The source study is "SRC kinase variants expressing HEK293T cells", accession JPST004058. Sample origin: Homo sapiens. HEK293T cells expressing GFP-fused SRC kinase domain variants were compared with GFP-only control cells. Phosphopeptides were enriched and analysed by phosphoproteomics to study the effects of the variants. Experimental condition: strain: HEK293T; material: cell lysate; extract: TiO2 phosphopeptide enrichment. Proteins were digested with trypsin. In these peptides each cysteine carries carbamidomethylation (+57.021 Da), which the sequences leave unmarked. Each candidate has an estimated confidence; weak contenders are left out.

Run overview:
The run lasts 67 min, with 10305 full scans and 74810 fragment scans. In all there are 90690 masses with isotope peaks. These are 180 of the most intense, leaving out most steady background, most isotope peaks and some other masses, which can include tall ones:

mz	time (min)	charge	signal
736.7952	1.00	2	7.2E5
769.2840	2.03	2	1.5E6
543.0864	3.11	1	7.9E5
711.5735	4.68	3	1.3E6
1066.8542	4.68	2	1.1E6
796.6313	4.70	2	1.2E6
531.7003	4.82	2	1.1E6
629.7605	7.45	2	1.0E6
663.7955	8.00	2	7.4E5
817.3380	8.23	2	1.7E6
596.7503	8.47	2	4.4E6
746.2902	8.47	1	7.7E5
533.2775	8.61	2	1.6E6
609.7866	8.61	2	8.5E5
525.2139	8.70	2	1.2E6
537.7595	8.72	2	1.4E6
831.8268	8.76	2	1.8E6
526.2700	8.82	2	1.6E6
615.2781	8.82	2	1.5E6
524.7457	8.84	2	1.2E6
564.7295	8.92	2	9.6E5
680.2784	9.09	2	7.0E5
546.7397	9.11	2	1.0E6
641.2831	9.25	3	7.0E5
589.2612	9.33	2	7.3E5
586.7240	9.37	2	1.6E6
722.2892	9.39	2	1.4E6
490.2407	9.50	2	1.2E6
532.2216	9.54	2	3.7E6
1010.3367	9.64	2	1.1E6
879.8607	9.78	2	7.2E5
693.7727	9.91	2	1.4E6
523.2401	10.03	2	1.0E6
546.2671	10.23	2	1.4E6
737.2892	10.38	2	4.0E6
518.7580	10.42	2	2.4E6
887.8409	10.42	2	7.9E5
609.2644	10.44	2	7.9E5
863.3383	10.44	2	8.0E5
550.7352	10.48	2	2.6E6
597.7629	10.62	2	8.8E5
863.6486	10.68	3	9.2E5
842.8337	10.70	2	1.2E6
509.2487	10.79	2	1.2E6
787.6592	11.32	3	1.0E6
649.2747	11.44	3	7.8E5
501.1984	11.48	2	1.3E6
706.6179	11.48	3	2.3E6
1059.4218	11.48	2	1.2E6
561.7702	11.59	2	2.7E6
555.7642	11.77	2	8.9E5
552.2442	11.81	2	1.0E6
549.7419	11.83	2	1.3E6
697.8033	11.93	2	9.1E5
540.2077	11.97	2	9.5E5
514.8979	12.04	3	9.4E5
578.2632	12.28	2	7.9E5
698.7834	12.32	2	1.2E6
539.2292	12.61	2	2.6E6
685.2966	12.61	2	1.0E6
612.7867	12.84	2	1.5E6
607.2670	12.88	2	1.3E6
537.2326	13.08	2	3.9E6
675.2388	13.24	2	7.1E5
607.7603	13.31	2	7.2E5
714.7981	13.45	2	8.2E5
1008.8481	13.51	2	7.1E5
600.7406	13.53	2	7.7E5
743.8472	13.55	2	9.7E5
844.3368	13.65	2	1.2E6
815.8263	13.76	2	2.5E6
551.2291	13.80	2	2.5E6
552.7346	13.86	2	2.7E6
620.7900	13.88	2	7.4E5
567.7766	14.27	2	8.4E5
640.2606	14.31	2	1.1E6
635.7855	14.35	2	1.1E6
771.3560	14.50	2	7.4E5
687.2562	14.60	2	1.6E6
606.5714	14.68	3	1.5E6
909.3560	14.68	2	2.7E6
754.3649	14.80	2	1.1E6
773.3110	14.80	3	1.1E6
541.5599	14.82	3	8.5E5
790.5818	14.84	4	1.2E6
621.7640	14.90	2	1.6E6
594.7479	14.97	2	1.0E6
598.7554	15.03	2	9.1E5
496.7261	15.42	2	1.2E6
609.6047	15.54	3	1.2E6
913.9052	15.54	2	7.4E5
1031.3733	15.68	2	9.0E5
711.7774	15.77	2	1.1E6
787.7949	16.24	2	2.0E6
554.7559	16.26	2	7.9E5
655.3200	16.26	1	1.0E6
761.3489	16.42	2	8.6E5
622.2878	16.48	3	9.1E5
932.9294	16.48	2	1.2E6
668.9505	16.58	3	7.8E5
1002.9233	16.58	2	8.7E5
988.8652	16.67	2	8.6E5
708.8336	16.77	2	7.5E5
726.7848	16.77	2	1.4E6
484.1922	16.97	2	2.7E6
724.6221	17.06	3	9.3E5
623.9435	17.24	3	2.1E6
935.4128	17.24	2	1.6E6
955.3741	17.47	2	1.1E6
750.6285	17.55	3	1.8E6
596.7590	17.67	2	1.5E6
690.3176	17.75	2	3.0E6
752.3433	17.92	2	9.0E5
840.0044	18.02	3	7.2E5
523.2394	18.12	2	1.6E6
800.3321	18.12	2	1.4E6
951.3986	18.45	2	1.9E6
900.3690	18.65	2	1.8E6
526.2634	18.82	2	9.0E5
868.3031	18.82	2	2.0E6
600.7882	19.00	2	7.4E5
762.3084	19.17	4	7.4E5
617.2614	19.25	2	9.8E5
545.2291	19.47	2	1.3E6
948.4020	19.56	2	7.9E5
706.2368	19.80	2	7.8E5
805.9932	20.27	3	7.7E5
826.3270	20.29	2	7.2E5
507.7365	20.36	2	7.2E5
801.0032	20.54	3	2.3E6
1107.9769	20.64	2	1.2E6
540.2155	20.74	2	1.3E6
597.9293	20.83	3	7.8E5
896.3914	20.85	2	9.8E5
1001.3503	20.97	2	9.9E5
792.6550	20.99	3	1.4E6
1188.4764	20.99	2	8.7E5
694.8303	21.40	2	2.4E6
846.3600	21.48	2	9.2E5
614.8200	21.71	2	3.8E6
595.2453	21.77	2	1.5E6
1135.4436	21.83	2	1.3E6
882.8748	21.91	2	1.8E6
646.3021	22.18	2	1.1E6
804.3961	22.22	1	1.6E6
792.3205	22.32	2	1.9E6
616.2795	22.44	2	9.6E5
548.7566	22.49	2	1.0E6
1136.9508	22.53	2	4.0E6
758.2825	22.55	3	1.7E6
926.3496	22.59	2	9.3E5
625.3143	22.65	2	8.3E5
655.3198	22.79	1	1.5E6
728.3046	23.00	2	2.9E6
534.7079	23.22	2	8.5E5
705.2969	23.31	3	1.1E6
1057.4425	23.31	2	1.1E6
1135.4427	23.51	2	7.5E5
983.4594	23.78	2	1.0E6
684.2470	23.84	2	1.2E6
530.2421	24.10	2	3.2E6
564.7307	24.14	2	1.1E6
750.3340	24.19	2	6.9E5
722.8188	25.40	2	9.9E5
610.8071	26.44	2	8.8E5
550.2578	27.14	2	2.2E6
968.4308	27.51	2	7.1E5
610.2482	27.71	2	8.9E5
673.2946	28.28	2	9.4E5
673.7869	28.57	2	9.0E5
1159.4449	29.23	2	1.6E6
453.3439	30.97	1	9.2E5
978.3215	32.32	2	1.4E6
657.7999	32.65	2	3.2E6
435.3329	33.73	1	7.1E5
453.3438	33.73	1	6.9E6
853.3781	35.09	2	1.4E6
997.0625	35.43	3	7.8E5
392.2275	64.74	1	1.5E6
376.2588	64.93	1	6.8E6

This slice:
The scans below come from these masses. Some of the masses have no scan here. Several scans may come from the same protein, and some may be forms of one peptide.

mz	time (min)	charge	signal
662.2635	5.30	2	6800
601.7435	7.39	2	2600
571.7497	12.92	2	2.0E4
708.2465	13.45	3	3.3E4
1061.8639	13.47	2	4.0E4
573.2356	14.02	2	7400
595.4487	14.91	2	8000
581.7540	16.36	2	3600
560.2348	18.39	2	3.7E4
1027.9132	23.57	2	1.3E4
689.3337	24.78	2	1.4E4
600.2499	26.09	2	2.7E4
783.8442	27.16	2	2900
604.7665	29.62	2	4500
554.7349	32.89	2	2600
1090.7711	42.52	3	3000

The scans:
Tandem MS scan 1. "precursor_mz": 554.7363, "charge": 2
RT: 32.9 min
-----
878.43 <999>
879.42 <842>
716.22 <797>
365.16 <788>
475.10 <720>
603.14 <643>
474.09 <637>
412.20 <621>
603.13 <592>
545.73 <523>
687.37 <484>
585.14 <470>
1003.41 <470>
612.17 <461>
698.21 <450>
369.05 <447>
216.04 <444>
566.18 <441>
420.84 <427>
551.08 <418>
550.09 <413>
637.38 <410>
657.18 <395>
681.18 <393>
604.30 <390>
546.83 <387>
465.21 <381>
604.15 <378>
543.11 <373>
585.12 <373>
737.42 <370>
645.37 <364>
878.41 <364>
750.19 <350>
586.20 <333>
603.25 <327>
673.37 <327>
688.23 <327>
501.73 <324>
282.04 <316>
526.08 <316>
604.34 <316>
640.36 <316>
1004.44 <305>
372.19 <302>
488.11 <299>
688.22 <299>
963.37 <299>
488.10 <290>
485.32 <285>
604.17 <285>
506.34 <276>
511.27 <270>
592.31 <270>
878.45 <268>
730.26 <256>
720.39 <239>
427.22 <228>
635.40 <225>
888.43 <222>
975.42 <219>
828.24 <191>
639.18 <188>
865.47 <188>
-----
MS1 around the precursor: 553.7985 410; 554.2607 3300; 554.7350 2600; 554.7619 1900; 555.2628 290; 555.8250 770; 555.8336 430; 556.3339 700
Best hit: DDY[Phospho]EIFVK
Confidence in the match: 0.98
Other possibilities: none
Source protein: Protein SON (SON, P18583)
Interpreted peaks:
immonium Y(ph): 216.04
b3: 474.09
y4: 506.34
parent-H2O++: 545.73
b4-H2O: 585.12
b4: 603.13
a5: 688.22
b5-H2O: 698.21
b5: 716.22
y6: 878.41
y7-H2O: 975.42

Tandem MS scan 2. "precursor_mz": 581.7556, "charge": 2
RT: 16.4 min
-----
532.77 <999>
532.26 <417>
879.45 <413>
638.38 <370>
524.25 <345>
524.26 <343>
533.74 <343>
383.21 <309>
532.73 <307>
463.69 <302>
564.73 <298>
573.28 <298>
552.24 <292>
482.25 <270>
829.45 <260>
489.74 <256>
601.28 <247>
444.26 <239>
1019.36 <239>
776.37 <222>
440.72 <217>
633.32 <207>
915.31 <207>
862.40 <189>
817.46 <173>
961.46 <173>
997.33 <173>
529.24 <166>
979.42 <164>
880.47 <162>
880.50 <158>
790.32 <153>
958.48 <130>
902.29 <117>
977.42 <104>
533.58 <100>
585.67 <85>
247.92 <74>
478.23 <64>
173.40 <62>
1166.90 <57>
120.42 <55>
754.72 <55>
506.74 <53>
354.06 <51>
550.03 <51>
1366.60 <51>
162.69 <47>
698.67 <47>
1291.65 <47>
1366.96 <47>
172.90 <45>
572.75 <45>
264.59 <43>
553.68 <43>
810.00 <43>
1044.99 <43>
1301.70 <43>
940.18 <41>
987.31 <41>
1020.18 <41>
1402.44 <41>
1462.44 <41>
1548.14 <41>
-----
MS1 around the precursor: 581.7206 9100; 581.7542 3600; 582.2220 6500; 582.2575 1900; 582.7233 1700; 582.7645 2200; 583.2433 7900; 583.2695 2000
Best hit: NADS[Phospho]GVHLNR
Confidence in the match: 0.90
Other possibilities: none
Source protein: Zinc finger CCCH domain-containing protein 14 (ZC3H14, Q6PJT7)
Interpreted peaks:
parent-H3PO4++: 532.77
parent-H2O++: 572.75
y5: 638.38
b8-H3PO4: 776.37
y7: 862.40
y8-H3PO4: 879.45
y8: 977.42

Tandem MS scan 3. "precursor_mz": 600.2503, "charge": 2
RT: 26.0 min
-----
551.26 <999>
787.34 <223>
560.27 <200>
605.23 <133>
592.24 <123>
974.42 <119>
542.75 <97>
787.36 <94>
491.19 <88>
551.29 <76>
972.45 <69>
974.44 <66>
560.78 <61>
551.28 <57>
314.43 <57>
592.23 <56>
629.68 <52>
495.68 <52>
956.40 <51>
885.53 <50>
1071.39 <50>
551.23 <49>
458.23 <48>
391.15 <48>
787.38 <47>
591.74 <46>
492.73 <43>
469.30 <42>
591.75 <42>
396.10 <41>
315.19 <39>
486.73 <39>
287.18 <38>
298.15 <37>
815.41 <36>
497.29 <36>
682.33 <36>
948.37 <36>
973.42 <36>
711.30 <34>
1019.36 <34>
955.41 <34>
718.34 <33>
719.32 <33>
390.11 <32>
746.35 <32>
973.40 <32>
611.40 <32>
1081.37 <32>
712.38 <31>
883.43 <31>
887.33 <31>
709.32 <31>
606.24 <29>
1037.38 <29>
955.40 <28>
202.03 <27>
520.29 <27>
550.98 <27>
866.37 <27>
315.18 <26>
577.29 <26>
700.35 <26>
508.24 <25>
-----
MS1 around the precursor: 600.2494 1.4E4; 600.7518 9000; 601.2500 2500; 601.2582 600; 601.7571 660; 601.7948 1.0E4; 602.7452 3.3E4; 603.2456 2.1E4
Best hit: KWS[Phospho]LNTY[Phospho]K
Confidence in the match: 0.99
Other possibilities: none
Source protein: Arfaptin-1 (ARFIP1, P53367)
Interpreted peaks:
a2: 287.18
b2: 315.19
y3: 491.19
b4-H3PO4: 497.29
parent-H3PO4++: 551.26
parent-NH3++: 591.74
y4: 605.23
b5: 709.32
b6-H3PO4: 712.38
y6-H3PO4: 787.34
b7-H3PO4: 955.41
y7-H3PO4: 973.42
y7: 1071.39

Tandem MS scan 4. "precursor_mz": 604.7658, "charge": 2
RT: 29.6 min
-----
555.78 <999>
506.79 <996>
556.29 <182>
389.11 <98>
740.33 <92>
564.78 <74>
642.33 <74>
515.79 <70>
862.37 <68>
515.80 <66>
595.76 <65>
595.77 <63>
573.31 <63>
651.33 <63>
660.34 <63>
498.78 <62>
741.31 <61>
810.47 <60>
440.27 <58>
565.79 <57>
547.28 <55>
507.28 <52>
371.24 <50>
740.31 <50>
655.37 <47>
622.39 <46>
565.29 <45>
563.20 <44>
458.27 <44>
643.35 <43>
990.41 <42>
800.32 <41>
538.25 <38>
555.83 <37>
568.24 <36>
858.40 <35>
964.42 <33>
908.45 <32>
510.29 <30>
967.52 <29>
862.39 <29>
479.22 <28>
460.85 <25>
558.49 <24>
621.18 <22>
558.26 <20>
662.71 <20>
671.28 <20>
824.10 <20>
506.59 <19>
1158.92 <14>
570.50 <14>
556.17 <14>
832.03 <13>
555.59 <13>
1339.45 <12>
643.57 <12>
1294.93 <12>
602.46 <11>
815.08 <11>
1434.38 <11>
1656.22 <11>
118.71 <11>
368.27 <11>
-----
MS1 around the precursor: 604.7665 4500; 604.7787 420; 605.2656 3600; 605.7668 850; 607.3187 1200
Best hit: RS[Phospho]FSIS[Phospho]PVR
Confidence in the match: 0.60
Other possibilities: RSFS[Phospho]IS[Phospho]PVR, 0.30
Source protein: Protein SON (SON, P18583)
Interpreted peaks, assuming the first:
y3: 371.24
y4-H3PO4: 440.27
y4: 538.25
parent-H3PO4++: 555.78
b5-H3PO4: 573.31
parent-H2O++: 595.76
y5: 651.33
b5: 671.28
b6-H3PO4: 740.31

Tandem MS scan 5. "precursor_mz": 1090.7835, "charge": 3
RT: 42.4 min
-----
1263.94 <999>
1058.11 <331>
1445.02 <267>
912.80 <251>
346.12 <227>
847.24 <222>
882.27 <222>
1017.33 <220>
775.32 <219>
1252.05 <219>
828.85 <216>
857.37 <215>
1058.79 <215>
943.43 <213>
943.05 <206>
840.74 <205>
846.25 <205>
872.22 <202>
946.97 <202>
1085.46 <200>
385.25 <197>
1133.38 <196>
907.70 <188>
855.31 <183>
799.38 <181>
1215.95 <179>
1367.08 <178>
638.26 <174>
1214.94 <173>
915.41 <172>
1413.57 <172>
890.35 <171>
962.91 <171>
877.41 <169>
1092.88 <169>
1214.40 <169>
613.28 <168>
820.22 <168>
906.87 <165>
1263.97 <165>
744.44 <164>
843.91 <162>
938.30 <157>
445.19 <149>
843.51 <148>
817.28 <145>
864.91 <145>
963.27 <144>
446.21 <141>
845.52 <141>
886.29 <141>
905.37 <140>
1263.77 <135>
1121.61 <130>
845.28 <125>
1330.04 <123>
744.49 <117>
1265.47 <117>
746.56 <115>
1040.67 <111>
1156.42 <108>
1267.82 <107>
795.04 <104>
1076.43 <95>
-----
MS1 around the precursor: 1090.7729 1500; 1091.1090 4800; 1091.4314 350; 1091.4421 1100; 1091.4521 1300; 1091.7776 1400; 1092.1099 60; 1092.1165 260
Best hit: TDEVPAGGS[Phospho]RSEAEDEDDEDY[Phospho]VPYVPLR
Confidence in the match: 0.35
Other possibilities: TDEVPAGGSRS[Phospho]EAEDEDDEDY[Phospho]VPYVPLR, 0.35; TDEVPAGGS[Phospho]RS[Phospho]EAEDEDDEDYVPYVPLR, 0.20
Source protein: Probable ATP-dependent RNA helicase DDX41 (DDX41, Q9UJV9)
Interpreted peaks, assuming the first:
b3: 346.12
y3: 385.25
b4: 445.19
b6: 613.28
y6: 744.44
y7: 843.51
parent-H3PO4+++: 1058.11
b20++: 1092.88
b21++: 1214.40
b22-H3PO4++: 1214.94
b22++: 1263.94
y20-NH3++: 1263.97
y24++: 1413.57

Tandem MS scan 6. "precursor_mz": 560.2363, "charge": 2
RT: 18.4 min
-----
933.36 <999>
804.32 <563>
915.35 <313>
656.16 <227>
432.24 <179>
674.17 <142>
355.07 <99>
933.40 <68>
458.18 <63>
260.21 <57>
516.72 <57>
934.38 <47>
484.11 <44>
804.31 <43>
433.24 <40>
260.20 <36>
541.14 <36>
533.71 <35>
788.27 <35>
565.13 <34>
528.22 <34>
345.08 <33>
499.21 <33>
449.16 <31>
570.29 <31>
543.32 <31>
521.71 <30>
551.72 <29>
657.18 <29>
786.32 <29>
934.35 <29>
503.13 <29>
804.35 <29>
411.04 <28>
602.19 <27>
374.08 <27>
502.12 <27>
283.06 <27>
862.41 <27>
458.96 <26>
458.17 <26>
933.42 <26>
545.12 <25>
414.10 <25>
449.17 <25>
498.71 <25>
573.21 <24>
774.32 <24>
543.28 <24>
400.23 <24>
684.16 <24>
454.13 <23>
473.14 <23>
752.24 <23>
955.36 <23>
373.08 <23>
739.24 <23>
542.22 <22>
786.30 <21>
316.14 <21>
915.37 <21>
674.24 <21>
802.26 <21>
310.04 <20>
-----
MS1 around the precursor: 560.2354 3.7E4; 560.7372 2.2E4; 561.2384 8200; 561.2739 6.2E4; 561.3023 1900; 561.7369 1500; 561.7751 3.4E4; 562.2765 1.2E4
Best hit: SVEY[Phospho]EGDLK
Confidence in the match: 0.99
Other possibilities: none
Source protein: TP53-binding protein 1 (TP53BP1, Q12888)
Interpreted peaks:
y2: 260.20
int. EY[Phospho]-H2O: 355.07
int. EY[Phospho]: 373.08
y4: 432.24
y7-H2O++: 458.18
y8++: 516.72
y5-H2O: 543.28
parent-NH3++: 551.72
y6-H2O: 786.30
y6: 804.32
y7-H2O: 915.35
y7: 933.36
b8-H2O: 955.36

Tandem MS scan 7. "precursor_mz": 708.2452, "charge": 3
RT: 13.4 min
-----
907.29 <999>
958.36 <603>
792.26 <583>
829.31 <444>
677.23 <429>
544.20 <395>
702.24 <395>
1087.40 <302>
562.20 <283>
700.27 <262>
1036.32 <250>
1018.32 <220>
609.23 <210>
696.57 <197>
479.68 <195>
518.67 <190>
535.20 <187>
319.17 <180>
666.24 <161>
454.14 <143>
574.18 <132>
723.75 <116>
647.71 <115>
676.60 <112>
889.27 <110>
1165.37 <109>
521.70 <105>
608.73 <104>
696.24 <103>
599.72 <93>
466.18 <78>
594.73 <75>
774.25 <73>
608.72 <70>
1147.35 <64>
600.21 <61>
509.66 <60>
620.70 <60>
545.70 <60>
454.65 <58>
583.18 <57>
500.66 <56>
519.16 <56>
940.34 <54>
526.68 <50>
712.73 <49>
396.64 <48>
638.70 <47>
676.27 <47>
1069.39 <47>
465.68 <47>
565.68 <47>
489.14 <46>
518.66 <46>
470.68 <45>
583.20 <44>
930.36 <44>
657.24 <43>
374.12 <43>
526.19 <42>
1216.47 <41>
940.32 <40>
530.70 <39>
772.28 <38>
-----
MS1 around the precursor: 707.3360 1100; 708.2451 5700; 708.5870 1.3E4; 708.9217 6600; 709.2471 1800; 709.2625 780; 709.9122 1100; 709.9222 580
Best hit: FNHDGEEEEEDDDY[Phospho]GSR
Confidence in the match: 0.99
Other possibilities: none
Source protein: Zinc finger CCCH domain-containing protein 14 (ZC3H14, Q6PJT7)
Interpreted peaks:
y3: 319.17
int. EED: 374.12
y6++: 396.64
y7++: 454.14
b8-H2O++: 470.68
b8++: 479.68
y8-H2O++: 509.66
y8++: 518.67
b9-H2O++: 535.20
b9++: 544.20
y4: 562.20
y9-H2O++: 574.18
y9++: 583.18
b10-H2O++: 599.72
b10-NH3++: 600.21
b10++: 608.72
y10-H2O++: 638.70
y10++: 647.71
b11-H2O++: 657.24
b11++: 666.24
y5: 677.23
b6: 700.27
parent-H2O+++: 702.24
b12++: 723.75
y6-H2O: 774.25
y6: 792.26
b7: 829.31
y7-H2O: 889.27
y7: 907.29
a8: 930.36
b8-H2O: 940.34
b8: 958.36
y8-H2O: 1018.32
y8: 1036.32
b9-H2O: 1069.39
b9: 1087.40
y9-H2O: 1147.35
y9: 1165.37

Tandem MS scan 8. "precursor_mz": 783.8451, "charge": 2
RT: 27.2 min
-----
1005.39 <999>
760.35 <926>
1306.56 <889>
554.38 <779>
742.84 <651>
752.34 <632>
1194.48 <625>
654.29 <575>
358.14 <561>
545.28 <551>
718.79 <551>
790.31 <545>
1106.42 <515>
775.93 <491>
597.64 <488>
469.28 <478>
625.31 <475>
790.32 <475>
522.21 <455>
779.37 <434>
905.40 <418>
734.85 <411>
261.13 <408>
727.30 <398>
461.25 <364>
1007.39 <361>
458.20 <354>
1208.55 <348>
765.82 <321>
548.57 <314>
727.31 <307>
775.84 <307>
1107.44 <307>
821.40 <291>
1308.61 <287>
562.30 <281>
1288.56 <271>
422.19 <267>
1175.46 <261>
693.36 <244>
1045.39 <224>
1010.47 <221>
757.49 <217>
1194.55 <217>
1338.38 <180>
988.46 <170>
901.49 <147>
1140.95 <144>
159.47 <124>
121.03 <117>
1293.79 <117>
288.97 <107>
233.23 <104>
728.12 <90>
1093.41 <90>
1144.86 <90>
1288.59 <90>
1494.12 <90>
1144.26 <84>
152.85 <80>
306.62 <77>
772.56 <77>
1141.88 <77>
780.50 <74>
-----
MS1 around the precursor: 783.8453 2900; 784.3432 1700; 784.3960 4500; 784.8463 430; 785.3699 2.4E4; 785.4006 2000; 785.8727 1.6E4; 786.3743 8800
Best hit: LM[Oxidation]LSTSEY[Phospho]SQSPK
Confidence in the match: 0.85
Other possibilities: none
Source protein: TP53-binding protein 1 (TP53BP1, Q12888)
Interpreted peaks:
b2: 261.13
b4: 461.25
b5: 562.30
y12-NH3++: 718.79
y12++: 727.30
parent-H3PO4++: 734.85
b7-H2O: 760.35
y8: 1005.39
y9: 1106.42
y10-H2O: 1175.46
y11-H2O: 1288.56
y11: 1306.56

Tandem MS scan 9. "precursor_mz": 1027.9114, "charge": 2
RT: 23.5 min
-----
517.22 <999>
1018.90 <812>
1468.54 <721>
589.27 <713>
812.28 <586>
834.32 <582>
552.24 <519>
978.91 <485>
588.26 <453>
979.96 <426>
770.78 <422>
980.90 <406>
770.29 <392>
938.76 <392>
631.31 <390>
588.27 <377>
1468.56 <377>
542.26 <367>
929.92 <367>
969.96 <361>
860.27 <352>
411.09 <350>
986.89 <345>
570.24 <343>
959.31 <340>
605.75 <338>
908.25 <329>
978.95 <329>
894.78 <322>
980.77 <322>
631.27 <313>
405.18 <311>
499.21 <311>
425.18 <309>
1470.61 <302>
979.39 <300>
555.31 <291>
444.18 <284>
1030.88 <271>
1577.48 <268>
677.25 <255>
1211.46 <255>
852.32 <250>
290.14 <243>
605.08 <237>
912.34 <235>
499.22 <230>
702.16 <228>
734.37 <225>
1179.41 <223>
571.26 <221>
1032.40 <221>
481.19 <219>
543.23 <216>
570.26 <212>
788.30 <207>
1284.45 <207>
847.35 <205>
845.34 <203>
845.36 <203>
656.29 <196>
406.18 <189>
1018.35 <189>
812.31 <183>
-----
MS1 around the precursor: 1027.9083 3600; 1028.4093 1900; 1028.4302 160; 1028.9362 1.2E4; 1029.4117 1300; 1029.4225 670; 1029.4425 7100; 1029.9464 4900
Best hit: GGSSVEAPCPSDVT[Phospho]PEDDR
Confidence in the match: 0.90
Other possibilities: none
Source protein: Uncharacterized protein KIAA1671 (KIAA1671, Q9BY89)
Interpreted peaks:
y2: 290.14
b6-H2O: 499.22
b6: 517.22
b7-H2O: 570.26
b7: 588.26
y5: 631.27
int. PSDVT[Phospho]P: 677.25
y6: 812.28
y14++: 834.32
b9: 845.34
parent-H3PO4++: 978.91
parent-H2O++: 1018.90

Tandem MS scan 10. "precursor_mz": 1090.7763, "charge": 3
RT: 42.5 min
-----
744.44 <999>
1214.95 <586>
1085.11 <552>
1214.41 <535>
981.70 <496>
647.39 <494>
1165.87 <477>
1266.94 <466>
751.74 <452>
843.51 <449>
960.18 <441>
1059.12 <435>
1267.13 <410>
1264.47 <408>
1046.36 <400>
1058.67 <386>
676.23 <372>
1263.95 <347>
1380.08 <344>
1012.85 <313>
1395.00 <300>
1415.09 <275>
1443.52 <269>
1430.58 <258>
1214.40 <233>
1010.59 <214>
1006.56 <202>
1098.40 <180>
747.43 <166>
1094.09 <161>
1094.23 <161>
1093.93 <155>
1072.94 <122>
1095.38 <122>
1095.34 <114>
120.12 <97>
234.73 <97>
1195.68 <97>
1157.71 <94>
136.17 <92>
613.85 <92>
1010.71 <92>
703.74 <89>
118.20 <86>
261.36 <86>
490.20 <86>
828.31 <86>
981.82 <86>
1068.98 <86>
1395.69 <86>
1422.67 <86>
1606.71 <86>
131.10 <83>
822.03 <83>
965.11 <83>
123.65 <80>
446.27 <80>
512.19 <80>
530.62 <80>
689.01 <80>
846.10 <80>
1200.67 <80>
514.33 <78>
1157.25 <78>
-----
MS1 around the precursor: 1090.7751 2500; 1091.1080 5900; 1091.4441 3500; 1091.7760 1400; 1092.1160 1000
Best hit: T[Phospho]DEVPAGGSRS[Phospho]EAEDEDDEDYVPYVPLR
Confidence in the match: 0.20
Other possibilities: T[Phospho]DEVPAGGS[Phospho]RSEAEDEDDEDYVPYVPLR, 0.20; TDEVPAGGS[Phospho]RS[Phospho]EAEDEDDEDYVPYVPLR, 0.05; T[Phospho]DEVPAGGSRSEAEDEDDEDY[Phospho]VPYVPLR, 0.05
Source protein: Probable ATP-dependent RNA helicase DDX41 (DDX41, Q9UJV9), if the peptide is right
Interpreted peaks, assuming the first:
y5: 647.39
y6: 744.44
y7: 843.51
y8: 1006.56
parent-NH3+++: 1085.11
b21++: 1214.40
b22-H3PO4++: 1214.95
b22++: 1263.95
b25++: 1443.52

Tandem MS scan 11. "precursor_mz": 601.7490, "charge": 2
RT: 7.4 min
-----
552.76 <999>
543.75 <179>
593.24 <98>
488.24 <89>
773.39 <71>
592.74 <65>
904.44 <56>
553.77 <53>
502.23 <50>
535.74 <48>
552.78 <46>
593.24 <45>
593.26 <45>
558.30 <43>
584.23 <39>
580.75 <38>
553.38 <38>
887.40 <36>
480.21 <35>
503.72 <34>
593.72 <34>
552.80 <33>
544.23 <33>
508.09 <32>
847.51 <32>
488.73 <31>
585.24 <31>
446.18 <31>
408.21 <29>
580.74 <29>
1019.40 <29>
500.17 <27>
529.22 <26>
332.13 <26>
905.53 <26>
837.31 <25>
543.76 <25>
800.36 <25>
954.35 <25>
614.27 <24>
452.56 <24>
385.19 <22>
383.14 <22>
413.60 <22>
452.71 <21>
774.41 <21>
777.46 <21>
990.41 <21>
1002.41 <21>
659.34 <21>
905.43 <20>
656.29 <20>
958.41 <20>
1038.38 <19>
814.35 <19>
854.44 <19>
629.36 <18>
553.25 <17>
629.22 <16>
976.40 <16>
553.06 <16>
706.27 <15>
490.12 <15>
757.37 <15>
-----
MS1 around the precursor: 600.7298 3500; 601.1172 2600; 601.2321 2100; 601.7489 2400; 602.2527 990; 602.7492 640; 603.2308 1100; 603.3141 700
Best hit: EAMNTRES[Phospho]GK
Confidence in the match: 0.95
Other possibilities: none
Source protein: Protein kinase C iota type (PRKCI, P41743)
Interpreted peaks:
b3: 332.13
b4: 446.18
y8-H3PO4++: 452.71
y9-H3PO4++: 488.24
y4: 500.17
b5-H2O: 529.22
parent-H3PO4++: 552.76
y5-H3PO4: 558.30
parent-H2O++: 592.74
parent-NH3++: 593.24
y5: 656.29
y6-H3PO4: 659.34
y7-H3PO4: 773.39
b7-H2O: 814.35
y8-H3PO4: 904.44
b9-H3PO4: 958.41
y8: 1002.41
b9-H2O: 1038.38

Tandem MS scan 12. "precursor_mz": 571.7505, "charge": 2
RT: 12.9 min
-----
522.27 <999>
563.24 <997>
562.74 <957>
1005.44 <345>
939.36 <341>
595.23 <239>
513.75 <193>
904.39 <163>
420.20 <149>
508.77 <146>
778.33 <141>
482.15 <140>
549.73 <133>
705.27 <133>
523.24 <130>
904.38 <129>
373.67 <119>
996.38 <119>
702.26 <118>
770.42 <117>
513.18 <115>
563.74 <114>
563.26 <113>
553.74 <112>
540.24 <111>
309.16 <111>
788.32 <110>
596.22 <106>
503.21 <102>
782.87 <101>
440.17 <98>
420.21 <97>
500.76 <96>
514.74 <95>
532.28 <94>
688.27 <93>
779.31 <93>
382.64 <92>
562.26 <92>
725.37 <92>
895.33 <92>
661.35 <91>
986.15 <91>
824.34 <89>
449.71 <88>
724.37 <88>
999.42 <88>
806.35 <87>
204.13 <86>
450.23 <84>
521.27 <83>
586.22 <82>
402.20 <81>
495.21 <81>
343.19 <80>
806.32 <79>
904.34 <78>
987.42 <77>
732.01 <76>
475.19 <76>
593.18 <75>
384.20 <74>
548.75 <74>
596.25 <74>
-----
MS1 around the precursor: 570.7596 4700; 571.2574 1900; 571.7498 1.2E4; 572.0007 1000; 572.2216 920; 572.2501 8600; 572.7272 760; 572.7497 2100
Best hit: no peptide assigned

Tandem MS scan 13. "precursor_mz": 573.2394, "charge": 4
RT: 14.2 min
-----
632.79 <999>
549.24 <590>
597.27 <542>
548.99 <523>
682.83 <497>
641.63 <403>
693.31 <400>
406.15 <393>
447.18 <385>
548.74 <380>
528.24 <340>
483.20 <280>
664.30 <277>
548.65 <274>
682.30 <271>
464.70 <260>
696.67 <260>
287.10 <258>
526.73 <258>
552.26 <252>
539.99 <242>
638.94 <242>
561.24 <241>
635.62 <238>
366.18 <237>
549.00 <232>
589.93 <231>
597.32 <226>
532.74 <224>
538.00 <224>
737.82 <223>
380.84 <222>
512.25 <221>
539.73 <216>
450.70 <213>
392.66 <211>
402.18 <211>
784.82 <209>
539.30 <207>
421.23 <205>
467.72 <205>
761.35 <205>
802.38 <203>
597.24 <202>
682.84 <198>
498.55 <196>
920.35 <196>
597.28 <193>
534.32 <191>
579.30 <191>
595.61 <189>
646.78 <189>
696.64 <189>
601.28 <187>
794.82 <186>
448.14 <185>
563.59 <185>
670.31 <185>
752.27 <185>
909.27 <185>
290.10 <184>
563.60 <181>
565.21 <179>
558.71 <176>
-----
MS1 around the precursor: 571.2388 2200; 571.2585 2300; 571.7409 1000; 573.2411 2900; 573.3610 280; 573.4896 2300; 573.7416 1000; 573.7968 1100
Best hit: DSSTMS[Phospho]HTVAGGGSGDHSHQVR
Confidence in the match: 0.20
Other possibilities: DS[Phospho]STMSHTVAGGGSGDHSHQVR, 0.15; DSS[Phospho]TMSHTVAGGGSGDHSHQVR, 0.10; DSST[Phospho]MSHTVAGGGSGDHSHQVR, 0.10
Source protein: Protein kinase C iota type (PRKCI, P41743), if the peptide is right
Interpreted peaks, assuming the first:
b3: 290.10
b9-H3PO4++: 464.70
y4: 539.30
parent-H3PO4++++: 548.74
parent-H3PO4++++ 13C: 548.99
parent-H3PO4++++ 13C2: 549.24
y12++: 597.28
y13++: 632.79
b8-H2O: 909.27

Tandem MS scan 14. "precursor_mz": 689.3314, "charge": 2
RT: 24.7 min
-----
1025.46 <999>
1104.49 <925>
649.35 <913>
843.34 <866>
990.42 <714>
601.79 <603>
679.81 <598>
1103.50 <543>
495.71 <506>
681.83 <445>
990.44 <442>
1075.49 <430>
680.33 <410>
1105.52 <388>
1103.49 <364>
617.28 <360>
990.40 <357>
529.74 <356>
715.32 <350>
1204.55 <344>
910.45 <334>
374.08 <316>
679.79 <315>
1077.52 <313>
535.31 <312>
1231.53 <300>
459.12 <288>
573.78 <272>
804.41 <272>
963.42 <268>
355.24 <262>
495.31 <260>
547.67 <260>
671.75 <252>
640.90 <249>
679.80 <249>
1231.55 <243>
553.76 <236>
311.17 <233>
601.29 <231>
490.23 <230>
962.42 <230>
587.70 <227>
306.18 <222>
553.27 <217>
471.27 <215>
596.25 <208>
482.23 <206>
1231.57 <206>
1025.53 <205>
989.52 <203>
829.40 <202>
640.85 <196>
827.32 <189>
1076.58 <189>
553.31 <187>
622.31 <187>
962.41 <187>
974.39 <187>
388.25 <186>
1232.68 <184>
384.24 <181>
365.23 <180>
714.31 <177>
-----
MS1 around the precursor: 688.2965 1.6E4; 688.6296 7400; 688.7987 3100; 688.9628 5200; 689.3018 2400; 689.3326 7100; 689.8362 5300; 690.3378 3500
Best hit: RVQSY[Phospho]EFLQK
Confidence in the match: 0.99
Other possibilities: none
Source protein: DNA-directed RNA polymerase III subunit RPC5 (POLR3E, Q9NVU0)
Interpreted peaks:
b3: 384.24
y3: 388.25
b4: 471.27
b7++: 495.71
parent-H2O++: 680.33
b5: 714.31
b6: 843.34
a7: 962.42
a7 13C: 963.42
b7: 990.42
b8: 1103.49
y8-H2O: 1104.49
y9-NH3: 1204.55
b9: 1231.55

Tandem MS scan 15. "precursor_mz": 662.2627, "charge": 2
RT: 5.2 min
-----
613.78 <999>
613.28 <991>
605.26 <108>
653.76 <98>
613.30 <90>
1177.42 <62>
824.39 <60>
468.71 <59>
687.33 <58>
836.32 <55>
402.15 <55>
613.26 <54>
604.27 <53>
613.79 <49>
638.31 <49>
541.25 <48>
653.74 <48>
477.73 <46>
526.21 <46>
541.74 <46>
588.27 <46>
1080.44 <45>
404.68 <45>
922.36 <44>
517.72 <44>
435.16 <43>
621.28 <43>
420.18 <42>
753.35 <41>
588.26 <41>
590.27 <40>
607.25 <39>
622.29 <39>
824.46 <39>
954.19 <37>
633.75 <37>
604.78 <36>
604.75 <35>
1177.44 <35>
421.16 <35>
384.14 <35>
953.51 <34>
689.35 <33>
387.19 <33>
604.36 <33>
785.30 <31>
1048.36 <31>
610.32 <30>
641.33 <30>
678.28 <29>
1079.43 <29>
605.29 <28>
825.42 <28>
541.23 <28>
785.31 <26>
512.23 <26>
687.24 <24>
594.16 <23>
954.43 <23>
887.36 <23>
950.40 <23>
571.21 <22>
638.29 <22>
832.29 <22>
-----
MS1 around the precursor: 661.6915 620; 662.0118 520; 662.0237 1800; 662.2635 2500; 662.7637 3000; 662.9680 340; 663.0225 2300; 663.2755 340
Best hit: GSQEHVDS[Phospho]QEK
Confidence in the match: 0.99
Other possibilities: none
Source protein: Protein PMS2CL (PMS2CL, Q68D20) (or a close relative)
Interpreted peaks:
y3-NH3: 387.19
b4: 402.15
y8++: 526.21
y9-H3PO4++: 541.25
y4: 571.21
y5-H3PO4: 588.27
parent-H3PO4++: 613.28
parent-H3PO4++ 13C: 613.78
y10++: 633.75
b6: 638.29
parent-NH3++: 653.74
y6-H3PO4: 687.33
y6: 785.31
y7-H3PO4: 824.39
y7: 922.36
b9-H3PO4: 950.40
b9: 1048.36
b10-H3PO4: 1079.43
b10: 1177.42

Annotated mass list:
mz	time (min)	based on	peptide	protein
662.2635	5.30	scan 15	GSQEHVDS[Phospho]QEK	PMS2CL (or a close relative)
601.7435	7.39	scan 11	EAMNTRES[Phospho]GK	PRKCI
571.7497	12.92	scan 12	unassigned	-
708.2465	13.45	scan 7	FNHDGEEEEEDDDY[Phospho]GSR	ZC3H14
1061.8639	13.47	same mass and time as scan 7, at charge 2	FNHDGEEEEEDDDY[Phospho]GSR	ZC3H14
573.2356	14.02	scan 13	DSSTMS[Phospho]HTVAGGGSGDHSHQVR (only a guess)	PRKCI, if the peptide is right
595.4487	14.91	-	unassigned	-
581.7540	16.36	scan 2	NADS[Phospho]GVHLNR	ZC3H14
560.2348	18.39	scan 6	SVEY[Phospho]EGDLK	TP53BP1
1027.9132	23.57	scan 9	GGSSVEAPCPSDVT[Phospho]PEDDR	KIAA1671
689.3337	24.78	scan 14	RVQSY[Phospho]EFLQK	POLR3E
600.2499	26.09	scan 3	KWS[Phospho]LNTY[Phospho]K	ARFIP1
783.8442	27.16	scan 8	LM[Oxidation]LSTSEY[Phospho]SQSPK	TP53BP1
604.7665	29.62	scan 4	RS[Phospho]FSIS[Phospho]PVR (site uncertain)	SON
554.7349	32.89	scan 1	DDY[Phospho]EIFVK	SON
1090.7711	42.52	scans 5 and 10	TDEVPAGGS[Phospho]RSEAEDEDDEDY[Phospho]VPYVPLR (site uncertain)	DDX41

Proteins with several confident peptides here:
- Scans 1 and 4: 2 peptides of Protein SON (SON, P18583). These scans cover residues 1788-1795 and 2008-2016 of its 2426 residues.
- Scans 2 and 7: 2 peptides of Zinc finger CCCH domain-containing protein 14 (ZC3H14, Q6PJT7). These scans cover residues 222-231 and 308-324 of its 736 residues.
- Scans 6 and 8: 2 peptides of TP53-binding protein 1 (TP53BP1, Q12888). These scans cover residues 515-527 and 809-817 of its 1972 residues.